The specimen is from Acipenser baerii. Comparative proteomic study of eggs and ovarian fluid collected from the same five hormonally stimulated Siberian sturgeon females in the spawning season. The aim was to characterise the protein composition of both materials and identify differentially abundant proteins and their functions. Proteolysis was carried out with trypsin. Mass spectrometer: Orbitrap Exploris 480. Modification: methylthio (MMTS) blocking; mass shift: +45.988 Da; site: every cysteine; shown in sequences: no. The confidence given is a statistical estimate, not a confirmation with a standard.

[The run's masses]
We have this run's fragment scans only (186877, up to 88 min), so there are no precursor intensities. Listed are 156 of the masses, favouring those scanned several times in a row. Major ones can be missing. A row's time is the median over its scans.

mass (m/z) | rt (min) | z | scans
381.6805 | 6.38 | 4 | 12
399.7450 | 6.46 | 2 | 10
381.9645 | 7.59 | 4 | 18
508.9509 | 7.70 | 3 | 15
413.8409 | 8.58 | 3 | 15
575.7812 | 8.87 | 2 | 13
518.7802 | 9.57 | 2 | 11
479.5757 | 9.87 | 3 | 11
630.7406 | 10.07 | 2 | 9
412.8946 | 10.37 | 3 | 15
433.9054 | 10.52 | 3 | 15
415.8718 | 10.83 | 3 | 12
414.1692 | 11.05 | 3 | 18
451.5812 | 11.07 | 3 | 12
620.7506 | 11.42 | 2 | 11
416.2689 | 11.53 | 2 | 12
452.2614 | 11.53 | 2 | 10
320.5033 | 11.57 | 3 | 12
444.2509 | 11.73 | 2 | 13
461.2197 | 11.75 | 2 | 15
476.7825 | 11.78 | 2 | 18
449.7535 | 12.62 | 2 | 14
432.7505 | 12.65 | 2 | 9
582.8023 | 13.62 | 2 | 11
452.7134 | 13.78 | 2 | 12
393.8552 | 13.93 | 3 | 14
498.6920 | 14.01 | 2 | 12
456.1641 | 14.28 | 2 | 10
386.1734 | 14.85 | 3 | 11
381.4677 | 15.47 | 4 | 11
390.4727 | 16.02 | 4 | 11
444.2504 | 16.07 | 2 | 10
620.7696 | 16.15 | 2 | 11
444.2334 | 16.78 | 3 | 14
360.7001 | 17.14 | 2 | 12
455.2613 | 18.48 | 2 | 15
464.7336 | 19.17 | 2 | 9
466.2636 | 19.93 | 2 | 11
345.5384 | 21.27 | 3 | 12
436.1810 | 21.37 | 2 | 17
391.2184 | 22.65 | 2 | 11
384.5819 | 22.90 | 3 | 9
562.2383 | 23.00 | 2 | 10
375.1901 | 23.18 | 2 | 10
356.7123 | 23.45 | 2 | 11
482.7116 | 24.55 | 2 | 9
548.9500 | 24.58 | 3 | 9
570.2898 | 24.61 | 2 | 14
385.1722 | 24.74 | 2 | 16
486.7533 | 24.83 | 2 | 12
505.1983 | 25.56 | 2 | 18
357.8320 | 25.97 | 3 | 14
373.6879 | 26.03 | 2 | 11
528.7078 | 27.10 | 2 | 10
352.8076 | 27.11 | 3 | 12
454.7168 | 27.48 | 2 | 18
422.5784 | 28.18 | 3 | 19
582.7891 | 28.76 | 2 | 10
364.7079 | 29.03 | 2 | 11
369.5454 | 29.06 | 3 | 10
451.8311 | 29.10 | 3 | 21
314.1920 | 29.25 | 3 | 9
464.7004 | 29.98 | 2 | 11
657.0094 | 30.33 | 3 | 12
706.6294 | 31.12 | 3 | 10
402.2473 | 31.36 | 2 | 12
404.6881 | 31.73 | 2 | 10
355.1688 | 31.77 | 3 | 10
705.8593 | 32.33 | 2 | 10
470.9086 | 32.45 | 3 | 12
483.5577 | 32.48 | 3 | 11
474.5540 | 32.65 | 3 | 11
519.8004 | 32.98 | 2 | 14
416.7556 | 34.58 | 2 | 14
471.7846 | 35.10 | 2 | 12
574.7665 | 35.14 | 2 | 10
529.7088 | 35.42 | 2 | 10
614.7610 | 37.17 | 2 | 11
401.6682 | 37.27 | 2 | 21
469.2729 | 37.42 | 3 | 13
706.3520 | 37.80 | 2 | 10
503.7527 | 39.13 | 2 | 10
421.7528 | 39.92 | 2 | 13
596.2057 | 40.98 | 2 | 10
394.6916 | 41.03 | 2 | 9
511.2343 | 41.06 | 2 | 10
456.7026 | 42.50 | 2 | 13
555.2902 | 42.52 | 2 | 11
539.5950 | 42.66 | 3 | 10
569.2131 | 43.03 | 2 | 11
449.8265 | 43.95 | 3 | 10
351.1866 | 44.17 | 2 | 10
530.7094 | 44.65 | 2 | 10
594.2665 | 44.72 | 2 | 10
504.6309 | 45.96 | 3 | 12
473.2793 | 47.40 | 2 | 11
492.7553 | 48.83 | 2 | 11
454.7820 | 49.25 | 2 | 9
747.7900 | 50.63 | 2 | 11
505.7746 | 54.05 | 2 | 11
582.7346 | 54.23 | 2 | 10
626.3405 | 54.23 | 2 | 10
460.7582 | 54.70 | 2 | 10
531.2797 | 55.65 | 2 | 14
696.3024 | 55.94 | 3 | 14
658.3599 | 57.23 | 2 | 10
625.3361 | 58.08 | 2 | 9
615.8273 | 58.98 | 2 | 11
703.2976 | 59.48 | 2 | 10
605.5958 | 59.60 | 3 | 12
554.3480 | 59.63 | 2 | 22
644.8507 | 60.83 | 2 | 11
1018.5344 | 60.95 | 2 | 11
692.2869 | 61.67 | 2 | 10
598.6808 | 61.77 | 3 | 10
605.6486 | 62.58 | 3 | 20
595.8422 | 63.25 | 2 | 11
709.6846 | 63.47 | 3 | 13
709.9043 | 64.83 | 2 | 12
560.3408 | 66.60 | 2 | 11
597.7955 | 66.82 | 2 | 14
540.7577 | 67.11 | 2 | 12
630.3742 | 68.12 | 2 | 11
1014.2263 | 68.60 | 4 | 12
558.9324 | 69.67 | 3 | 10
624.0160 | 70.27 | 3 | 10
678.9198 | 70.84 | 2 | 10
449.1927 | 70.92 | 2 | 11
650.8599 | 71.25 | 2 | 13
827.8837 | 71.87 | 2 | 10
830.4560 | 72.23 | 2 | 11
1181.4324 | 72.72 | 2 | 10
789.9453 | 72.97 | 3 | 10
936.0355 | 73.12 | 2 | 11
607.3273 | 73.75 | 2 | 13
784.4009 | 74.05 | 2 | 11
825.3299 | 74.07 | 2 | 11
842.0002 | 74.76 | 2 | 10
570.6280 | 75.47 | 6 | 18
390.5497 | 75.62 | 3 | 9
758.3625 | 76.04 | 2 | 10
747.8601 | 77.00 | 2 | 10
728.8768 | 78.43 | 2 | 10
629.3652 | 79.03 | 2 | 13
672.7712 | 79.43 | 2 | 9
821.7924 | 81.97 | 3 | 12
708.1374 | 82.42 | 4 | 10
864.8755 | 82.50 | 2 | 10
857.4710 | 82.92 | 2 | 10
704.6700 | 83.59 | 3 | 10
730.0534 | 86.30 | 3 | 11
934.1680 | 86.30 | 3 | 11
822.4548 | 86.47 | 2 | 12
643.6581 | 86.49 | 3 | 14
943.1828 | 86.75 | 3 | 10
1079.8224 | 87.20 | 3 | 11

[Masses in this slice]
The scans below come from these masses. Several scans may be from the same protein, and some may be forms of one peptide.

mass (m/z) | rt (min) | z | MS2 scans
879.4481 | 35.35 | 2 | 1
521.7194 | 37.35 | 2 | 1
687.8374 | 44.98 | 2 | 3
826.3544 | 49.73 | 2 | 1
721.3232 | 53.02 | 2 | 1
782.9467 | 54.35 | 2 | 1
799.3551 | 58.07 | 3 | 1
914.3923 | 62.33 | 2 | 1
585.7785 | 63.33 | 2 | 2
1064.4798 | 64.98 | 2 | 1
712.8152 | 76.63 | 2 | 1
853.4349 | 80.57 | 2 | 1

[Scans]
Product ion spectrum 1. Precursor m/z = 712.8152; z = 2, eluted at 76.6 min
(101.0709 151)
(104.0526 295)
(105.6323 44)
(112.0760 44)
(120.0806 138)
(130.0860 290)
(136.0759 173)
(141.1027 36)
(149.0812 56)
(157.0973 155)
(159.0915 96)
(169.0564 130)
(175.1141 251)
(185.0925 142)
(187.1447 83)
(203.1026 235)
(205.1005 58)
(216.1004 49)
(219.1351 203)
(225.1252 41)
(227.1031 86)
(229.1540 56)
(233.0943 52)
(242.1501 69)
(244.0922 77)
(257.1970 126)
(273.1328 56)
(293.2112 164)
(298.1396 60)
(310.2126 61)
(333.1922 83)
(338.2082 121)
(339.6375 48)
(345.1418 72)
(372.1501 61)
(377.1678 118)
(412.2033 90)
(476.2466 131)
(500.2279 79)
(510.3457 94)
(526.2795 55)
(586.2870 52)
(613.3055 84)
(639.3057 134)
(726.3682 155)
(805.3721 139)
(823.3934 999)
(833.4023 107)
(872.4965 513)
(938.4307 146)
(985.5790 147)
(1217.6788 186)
Annotated peaks:
mz,ion
476.2466,y4
639.3057,y5
823.3934,y7
412.2033,y7++
938.4307,y8
225.1252,b2
338.2082,b3
805.3721,y7-H2O
310.2126,a3
101.0709,immonium Q
136.0759,immonium Y
Putative peptide: [Gln->pyro-Glu]-QLICDPSYVSDR
Conf.: 95%
Other possibilities: -
Source protein: Ankyrin repeat domain-containing protein 16 (EOD39_9941, A0A662YUC6, Acipenser ruthenus)

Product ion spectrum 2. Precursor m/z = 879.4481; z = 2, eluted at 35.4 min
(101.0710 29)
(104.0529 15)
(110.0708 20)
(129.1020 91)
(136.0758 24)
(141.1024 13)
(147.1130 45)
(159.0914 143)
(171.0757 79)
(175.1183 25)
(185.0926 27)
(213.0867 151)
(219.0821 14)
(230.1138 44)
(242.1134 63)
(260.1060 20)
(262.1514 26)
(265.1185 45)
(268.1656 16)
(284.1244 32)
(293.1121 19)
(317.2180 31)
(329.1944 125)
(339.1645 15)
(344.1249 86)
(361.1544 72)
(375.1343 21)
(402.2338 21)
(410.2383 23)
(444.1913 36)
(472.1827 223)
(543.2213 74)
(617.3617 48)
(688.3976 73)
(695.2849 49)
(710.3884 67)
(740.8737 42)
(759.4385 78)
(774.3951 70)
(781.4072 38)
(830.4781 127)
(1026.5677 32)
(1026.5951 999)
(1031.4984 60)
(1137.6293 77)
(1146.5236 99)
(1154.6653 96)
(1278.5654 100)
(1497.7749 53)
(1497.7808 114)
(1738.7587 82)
Annotated peaks: no ion series assigned
Putative peptide: no confident match

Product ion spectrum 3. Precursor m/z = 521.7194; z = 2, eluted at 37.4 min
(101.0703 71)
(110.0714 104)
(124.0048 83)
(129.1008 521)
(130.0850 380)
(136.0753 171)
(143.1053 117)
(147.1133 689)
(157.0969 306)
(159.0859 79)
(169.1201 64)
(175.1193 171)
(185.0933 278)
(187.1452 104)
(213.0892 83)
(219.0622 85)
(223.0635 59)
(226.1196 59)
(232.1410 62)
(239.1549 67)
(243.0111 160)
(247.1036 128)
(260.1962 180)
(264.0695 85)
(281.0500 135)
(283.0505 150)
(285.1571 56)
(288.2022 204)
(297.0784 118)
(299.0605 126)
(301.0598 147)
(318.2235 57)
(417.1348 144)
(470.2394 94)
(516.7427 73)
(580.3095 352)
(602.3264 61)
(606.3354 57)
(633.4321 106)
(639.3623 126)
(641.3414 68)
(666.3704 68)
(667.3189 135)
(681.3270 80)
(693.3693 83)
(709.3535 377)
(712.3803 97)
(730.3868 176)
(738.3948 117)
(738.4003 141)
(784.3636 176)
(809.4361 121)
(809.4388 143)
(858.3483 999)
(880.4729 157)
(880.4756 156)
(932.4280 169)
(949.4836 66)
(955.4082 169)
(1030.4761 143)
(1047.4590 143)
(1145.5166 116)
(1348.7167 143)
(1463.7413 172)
Annotated peaks:
mz,ion
175.1193,y1
288.2022,y2
580.3095,y4
709.3535,y5
858.3483,y6
955.4082,y7
185.0933,b2
157.0969,a2
136.0753,immonium Y
Putative peptide: SPCEYELR
Conf.: 99%
Other possibilities: -
Source protein: Coiled-coil-helix-coiled-coil-helix domain-containing protein 2 (EOD39_17294, A0A444V3S3, Acipenser ruthenus)

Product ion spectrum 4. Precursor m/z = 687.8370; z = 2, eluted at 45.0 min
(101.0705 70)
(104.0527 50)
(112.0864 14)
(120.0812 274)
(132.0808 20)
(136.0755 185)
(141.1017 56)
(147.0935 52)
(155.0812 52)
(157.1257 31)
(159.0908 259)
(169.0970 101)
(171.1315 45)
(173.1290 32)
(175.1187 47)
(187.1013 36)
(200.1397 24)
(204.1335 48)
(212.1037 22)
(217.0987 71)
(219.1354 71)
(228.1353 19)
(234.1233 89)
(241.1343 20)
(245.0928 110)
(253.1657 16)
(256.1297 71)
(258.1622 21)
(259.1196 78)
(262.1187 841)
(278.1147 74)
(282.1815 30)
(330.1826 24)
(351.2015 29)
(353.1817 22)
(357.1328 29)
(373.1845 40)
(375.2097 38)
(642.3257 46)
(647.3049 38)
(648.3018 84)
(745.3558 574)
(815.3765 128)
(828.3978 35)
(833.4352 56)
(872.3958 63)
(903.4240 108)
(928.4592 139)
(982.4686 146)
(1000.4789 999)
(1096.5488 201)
Annotated peaks:
mz,ion
204.1335,y2
648.3018,y6
745.3558,y7
373.1845,y7++
903.4240,y9
1000.4789,y10
262.1187,b2
828.3978,y8-H2O
982.4686,y10-H2O
245.0928,b2-NH3
234.1233,a2
155.0812,int. PG
200.1397,int. NI-CO
228.1353,int. NI
256.1297,int. PGT
353.1817,int. PGTP
104.0527,immonium M
120.0812,immonium F
Putative peptide: FNIPGTPPESMGK
Conf.: 98%
Other possibilities: -
Source protein: Ankyrin repeat domain-containing protein 16 (EOD39_9941, A0A662YUC6, Acipenser ruthenus)

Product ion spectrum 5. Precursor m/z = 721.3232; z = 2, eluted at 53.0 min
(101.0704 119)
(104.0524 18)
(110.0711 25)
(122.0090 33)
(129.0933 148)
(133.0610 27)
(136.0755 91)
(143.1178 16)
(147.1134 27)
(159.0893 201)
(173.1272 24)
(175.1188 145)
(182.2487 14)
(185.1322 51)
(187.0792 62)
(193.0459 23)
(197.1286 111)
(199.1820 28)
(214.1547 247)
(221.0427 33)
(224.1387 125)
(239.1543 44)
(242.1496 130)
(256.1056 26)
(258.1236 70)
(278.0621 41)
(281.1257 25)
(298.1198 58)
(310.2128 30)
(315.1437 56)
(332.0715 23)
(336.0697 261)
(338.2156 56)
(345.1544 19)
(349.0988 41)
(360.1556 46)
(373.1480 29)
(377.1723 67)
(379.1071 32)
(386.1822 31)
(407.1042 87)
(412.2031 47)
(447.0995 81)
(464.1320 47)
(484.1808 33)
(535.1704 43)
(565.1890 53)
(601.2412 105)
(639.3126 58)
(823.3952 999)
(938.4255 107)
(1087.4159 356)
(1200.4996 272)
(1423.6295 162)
Relative to scan 1, this peptide measures about 17.02 Da heavier. Shared peaks include scan 1's y5, y7, y7++ and y8.
Annotated peaks:
mz,ion
175.1188,y1
377.1723,y3
639.3126,y5
823.3952,y7
412.2031,y7++
938.4255,y8
1087.4159,y9
1200.4996,y10
242.1496,b2
360.1556,y3-NH3
224.1387,b2-H2O
601.2412,b5-H2O
101.0704,a1
214.1547,a2
136.0755,immonium Y
Putative peptide: QLICDPSYVSDR
Conf.: 99%
Other possibilities: -
Source protein: Ankyrin repeat domain-containing protein 16 (EOD39_9941, A0A662YUC6, Acipenser ruthenus)

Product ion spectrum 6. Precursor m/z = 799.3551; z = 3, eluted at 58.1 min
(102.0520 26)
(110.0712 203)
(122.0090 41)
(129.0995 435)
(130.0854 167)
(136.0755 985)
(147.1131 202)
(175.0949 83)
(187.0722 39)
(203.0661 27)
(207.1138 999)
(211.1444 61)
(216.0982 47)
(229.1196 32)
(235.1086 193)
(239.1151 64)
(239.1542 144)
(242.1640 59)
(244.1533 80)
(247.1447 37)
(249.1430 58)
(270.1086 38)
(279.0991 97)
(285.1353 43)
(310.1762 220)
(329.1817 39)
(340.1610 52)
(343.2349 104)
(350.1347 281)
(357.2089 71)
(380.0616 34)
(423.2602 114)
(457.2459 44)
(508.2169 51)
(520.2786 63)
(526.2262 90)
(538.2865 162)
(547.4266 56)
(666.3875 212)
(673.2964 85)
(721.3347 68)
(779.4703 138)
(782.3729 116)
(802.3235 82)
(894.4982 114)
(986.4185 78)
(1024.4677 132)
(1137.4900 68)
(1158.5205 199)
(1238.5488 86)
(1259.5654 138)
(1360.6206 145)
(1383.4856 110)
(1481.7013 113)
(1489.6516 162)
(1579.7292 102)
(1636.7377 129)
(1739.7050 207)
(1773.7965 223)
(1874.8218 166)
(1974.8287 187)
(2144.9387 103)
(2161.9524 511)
Annotated peaks:
mz,ion
147.1131,y1
310.1762,y2
423.2602,y3
538.2865,y4
666.3875,y5
779.4703,y6
894.4982,y7
1158.5205,y9
1259.5654,y10
1360.6206,y11
1489.6516,y12
1636.7377,y13
1773.7965,y14
1874.8218,y15
2161.9524,y18
235.1086,b2
350.1347,b3
1137.4900,b10
1238.5488,b11
130.0854,y1-NH3
520.2786,y4-H2O
2144.9387,y18-NH3
207.1138,a2
187.0722,int. DA
229.1196,int. DI
239.1151,int. TH
279.0991,int. YD
285.1353,int. HF
340.1610,int. TTH
380.0616,int. CDD
110.0712,immonium H
136.0755,immonium Y
Putative peptide: AYDATTHFETTCDDIKDIYK
Conf.: 99%
Other possibilities: -
Source protein: Ankyrin repeat domain-containing protein 16 (EOD39_9941, A0A662YUC6, Acipenser ruthenus)

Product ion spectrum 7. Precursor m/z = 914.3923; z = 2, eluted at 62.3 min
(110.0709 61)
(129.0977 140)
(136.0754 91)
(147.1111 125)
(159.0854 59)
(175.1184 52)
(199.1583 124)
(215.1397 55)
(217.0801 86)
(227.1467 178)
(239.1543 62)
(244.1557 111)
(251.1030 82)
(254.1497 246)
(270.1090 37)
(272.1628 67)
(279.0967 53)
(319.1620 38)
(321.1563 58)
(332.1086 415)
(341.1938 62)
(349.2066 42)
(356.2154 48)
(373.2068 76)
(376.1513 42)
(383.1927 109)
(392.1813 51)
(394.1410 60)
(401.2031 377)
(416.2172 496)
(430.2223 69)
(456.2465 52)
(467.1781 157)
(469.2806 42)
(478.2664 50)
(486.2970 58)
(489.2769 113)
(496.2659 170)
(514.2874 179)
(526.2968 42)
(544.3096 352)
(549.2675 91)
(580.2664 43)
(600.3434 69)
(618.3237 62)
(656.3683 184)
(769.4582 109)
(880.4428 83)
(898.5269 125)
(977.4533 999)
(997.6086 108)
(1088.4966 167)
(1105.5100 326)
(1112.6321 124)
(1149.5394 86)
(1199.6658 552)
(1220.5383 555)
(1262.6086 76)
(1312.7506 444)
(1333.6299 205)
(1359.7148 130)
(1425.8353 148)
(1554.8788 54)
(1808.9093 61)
Annotated peaks:
mz,ion
175.1184,y1
489.2769,y4
618.3237,y5
977.4533,y8
1105.5100,y9
1220.5383,y10
1333.6299,y11
217.0801,b2
332.1086,b3
392.1813,int. DYL
136.0754,immonium Y
Putative peptide: TDDYLDQPCLESINR
Conf.: 90%
Other possibilities: -
Source protein: Ankyrin repeat domain-containing protein 16 (EOD39_9941, A0A662YUC6, Acipenser ruthenus)
Probably mixed in: GTIEILSDVQLIKPGDK (2+), giving y1 147.1111, y3 319.1620, b4 401.2031, b5 514.2874, y5 544.3096, y9 997.6086, y10 1112.6321, y11 1199.6658, y12 1312.7506, y13 1425.8353, y14 1554.8788

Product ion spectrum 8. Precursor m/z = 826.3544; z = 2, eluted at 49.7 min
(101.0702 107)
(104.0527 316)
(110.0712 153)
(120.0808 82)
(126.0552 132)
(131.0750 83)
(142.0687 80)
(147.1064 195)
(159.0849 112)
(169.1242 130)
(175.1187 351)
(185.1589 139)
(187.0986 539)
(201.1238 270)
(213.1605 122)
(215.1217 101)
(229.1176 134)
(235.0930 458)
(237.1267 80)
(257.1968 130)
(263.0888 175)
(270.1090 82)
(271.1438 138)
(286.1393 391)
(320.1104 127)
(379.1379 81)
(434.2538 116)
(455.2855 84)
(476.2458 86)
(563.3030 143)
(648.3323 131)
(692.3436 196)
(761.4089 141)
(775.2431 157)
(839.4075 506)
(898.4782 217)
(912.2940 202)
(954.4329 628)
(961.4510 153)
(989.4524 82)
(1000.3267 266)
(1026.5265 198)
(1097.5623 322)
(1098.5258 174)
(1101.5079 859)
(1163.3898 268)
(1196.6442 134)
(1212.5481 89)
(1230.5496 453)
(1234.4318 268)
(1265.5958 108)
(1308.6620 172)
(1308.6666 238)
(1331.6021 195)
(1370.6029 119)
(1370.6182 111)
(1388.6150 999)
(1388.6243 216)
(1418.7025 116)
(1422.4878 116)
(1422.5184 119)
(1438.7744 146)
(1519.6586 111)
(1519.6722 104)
Annotated peaks:
mz,ion
175.1187,y1
434.2538,y3
563.3030,y4
692.3436,y5
839.4075,y6
954.4329,y7
1101.5079,y8
1230.5496,y9
1331.6021,y10
1388.6150,y11
1519.6586,y12
263.0888,b2
320.1104,b3
1212.5481,y9-H2O
1370.6029,y11-H2O
235.0930,a2
104.0527,immonium M
120.0808,immonium F
Putative peptide: MMGTEFDFEEMKR isolated at M+1
Conf.: 99%
Other possibilities: -
Source protein: Ankyrin repeat domain-containing protein 16 (EOD39_9941, A0A662YUC6, Acipenser ruthenus)

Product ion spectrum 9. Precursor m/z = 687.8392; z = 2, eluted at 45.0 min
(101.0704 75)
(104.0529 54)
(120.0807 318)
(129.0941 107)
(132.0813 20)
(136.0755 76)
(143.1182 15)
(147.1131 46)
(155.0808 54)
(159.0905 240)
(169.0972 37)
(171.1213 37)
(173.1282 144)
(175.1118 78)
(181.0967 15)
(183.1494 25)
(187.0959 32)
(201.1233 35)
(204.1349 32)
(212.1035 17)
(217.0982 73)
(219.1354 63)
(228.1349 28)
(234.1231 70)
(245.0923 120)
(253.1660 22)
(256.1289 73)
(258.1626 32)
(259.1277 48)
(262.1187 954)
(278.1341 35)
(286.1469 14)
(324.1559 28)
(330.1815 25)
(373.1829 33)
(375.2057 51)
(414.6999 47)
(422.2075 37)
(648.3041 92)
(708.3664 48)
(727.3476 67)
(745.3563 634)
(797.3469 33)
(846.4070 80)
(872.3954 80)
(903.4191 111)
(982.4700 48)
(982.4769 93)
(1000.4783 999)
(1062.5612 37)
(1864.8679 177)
The same precursor as scan 4 and at about the same time. The peaks in common include that scan's b2, y2, y6, y7, y7++, y9 and y10.
Annotated peaks:
mz,ion
147.1131,y1
204.1349,y2
422.2075,y4
648.3041,y6
745.3563,y7
373.1829,y7++
846.4070,y8
903.4191,y9
1000.4783,y10
262.1187,b2
375.2057,b3
727.3476,y7-H2O
414.6999,y8-H2O++
982.4700,y10-H2O
245.0923,b2-NH3
234.1231,a2
155.0808,int. PG
228.1349,int. NI
256.1289,int. PGT
324.1559,int. PPE
104.0529,immonium M
120.0807,immonium F
Putative peptide: FNIPGTPPESMGK
Conf.: 99%
Other possibilities: -
Source protein: Ankyrin repeat domain-containing protein 16 (EOD39_9941, A0A662YUC6, Acipenser ruthenus)

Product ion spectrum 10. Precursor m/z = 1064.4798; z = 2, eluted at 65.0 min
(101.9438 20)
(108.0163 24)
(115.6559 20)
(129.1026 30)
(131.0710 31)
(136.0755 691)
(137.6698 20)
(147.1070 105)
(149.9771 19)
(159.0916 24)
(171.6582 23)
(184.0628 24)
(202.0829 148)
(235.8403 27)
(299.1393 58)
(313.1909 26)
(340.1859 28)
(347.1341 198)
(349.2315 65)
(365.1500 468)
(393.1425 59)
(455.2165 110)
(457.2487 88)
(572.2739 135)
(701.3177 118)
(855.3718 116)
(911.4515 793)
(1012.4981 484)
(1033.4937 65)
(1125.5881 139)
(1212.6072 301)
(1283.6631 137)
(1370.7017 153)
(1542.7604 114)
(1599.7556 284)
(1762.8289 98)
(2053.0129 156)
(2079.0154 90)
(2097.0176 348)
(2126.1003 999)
Annotated peaks:
mz,ion
457.2487,y3
572.2739,y4
701.3177,y5
911.4515,y7
1012.4981,y8
1125.5881,y9
1212.6072,y10
1283.6631,y11
1370.7017,y12
1542.7604,y14
1599.7556,y15
1762.8289,y16
202.0829,b2
365.1500,b3
129.1026,y1-H2O
347.1341,b3-H2O
340.1859,int. PLE
393.1425,int. YGGD
455.2165,int. PLED
136.0755,immonium Y
Putative peptide: NSYYGGDSASITPLEDFYK isolated at M+1
Conf.: 99%
Other possibilities: -
Source protein: Ankyrin repeat domain-containing protein 16 (EOD39_9941, A0A662YUC6, Acipenser ruthenus)

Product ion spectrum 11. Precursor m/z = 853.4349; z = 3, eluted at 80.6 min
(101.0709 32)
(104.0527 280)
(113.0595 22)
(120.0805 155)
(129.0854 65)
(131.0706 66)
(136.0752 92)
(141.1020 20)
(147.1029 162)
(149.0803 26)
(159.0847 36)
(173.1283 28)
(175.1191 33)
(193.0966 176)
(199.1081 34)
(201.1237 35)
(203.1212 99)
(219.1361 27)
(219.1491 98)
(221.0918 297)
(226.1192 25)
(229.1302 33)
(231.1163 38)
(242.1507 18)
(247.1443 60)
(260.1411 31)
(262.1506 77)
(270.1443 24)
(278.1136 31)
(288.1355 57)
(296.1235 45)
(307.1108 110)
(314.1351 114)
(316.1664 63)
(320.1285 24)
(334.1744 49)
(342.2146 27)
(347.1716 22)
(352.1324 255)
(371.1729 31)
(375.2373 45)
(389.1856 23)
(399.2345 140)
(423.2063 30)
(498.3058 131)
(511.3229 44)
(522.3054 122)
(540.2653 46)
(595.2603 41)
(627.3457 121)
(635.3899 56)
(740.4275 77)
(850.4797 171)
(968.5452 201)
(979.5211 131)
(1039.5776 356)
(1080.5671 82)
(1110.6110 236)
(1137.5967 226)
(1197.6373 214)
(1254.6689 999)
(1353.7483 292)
Annotated peaks:
mz,ion
175.1191,y1
262.1506,y2
375.2373,y3
522.3054,y4
635.3899,y5
850.4797,y7
979.5211,y8
1080.5671,y9
1137.5967,y10
247.1443,b2
334.1744,b3
229.1302,b2-H2O
316.1664,b3-H2O
219.1491,a2
270.1443,int. APT
296.1235,int. PTD-H2O
314.1351,int. PTD
347.1716,int. QFA
101.0709,immonium Q
120.0805,immonium F
Putative peptide: FVSISDQFAPTDLGTESQIFISR
Conf.: 90%
Other possibilities: -
Source protein: Ankyrin repeat domain-containing protein 16 (EOD39_9941, A0A662YUC6, Acipenser ruthenus)

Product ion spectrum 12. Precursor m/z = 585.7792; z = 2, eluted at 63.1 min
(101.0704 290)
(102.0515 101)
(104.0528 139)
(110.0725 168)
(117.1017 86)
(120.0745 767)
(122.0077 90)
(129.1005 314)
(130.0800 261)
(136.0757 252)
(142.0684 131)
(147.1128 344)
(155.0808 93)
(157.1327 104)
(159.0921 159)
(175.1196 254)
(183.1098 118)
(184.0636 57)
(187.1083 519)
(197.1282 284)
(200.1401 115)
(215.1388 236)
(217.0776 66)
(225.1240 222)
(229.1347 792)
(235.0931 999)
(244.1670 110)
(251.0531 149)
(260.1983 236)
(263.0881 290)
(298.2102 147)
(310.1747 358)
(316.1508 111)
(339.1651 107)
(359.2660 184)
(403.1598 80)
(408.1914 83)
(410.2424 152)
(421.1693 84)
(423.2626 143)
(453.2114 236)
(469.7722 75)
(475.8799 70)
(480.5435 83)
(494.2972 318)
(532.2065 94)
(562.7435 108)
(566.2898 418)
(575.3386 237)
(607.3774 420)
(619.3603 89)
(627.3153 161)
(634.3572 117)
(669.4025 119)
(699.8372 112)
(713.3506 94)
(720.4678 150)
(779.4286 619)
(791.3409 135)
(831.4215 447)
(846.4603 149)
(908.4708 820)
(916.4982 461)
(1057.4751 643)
Annotated peaks:
mz,ion
147.1128,y1
260.1983,y2
359.2660,y3
575.3386,y5
779.4286,y7
908.4708,y8
1057.4751,y9
263.0881,b2
129.1005,y1-H2O
235.0931,a2
316.1508,int. SEV
421.1693,int. EGFS
Putative peptide: LCEGFSEVLK
Conf.: 99%
Other possibilities: -
Source protein: Coiled-coil-helix-coiled-coil-helix domain-containing protein 2 (EOD39_17294, A0A444V3S3, Acipenser ruthenus)

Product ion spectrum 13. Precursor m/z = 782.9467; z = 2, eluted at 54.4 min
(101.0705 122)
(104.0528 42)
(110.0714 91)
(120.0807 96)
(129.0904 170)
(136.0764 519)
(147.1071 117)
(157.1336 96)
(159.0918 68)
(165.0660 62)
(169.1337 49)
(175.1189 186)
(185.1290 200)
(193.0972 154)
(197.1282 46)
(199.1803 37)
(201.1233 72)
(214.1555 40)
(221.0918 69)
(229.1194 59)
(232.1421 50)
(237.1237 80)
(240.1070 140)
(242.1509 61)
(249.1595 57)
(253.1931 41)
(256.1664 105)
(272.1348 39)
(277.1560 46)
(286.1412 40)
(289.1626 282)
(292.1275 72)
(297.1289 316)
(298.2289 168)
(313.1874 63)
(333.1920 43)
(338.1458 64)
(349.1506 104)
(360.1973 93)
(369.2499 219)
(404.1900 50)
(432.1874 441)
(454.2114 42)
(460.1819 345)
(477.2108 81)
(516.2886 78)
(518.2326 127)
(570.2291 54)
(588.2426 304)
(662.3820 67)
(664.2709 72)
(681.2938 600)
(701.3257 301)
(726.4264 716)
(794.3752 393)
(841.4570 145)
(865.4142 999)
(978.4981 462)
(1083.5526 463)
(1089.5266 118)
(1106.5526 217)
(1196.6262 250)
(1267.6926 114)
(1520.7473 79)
Annotated peaks:
mz,ion
175.1189,y1
232.1421,y2
360.1973,y3
516.2886,y5
726.4264,y7
841.4570,y8
1083.5526,y10
1196.6262,y11
1267.6926,y12
185.1290,b2
369.2499,b4
157.1336,a2
256.1664,int. AIA
101.0705,immonium Q
Putative peptide: LAIAINQDPLGVQGR
Conf.: 99%
Other possibilities: -
Source protein: Alpha-galactosidase (NAGA, A0AAD8CPB0, Acipenser oxyrinchus)

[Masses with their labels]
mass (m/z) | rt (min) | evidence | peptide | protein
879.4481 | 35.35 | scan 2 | no label | -
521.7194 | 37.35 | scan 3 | SPCEYELR | Coiled-coil-helix-coiled-coil-helix domain-containing protein 2 (A0A444V3S3)
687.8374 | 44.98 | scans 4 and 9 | FNIPGTPPESMGK | Ankyrin repeat domain-containing protein 16 (A0A662YUC6)
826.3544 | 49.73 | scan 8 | MMGTEFDFEEMKR isolated at M+1 | Ankyrin repeat domain-containing protein 16 (A0A662YUC6)
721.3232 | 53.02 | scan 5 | QLICDPSYVSDR | Ankyrin repeat domain-containing protein 16 (A0A662YUC6)
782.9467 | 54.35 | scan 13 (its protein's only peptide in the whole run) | LAIAINQDPLGVQGR | NAGA (rests on one peptide)
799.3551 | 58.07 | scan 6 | AYDATTHFETTCDDIKDIYK | Ankyrin repeat domain-containing protein 16 (A0A662YUC6)
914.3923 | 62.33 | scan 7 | TDDYLDQPCLESINR | Ankyrin repeat domain-containing protein 16 (A0A662YUC6)
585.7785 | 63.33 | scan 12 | LCEGFSEVLK | Coiled-coil-helix-coiled-coil-helix domain-containing protein 2 (A0A444V3S3)
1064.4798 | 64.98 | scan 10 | NSYYGGDSASITPLEDFYK isolated at M+1 | Ankyrin repeat domain-containing protein 16 (A0A662YUC6)
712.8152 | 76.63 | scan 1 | [Gln->pyro-Glu]-QLICDPSYVSDR | Ankyrin repeat domain-containing protein 16 (A0A662YUC6)
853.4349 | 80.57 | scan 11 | FVSISDQFAPTDLGTESQIFISR | Ankyrin repeat domain-containing protein 16 (A0A662YUC6)

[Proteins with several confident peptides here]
- Scans 1, 4, 5, 6, 7, 8, 9, 10 and 11: 7 peptides of Ankyrin repeat domain-containing protein 16 (EOD39_9941, A0A662YUC6, Acipenser ruthenus). These scans cover residues 373-391, 393-405, 595-609, 680-691, 781-823 and 825-837 of its 848 residues.
- Scans 3 and 12: 2 peptides of Coiled-coil-helix-coiled-coil-helix domain-containing protein 2 (EOD39_17294, A0A444V3S3, Acipenser ruthenus). These scans cover residues 99-106 and 120-129 of its 173 residues.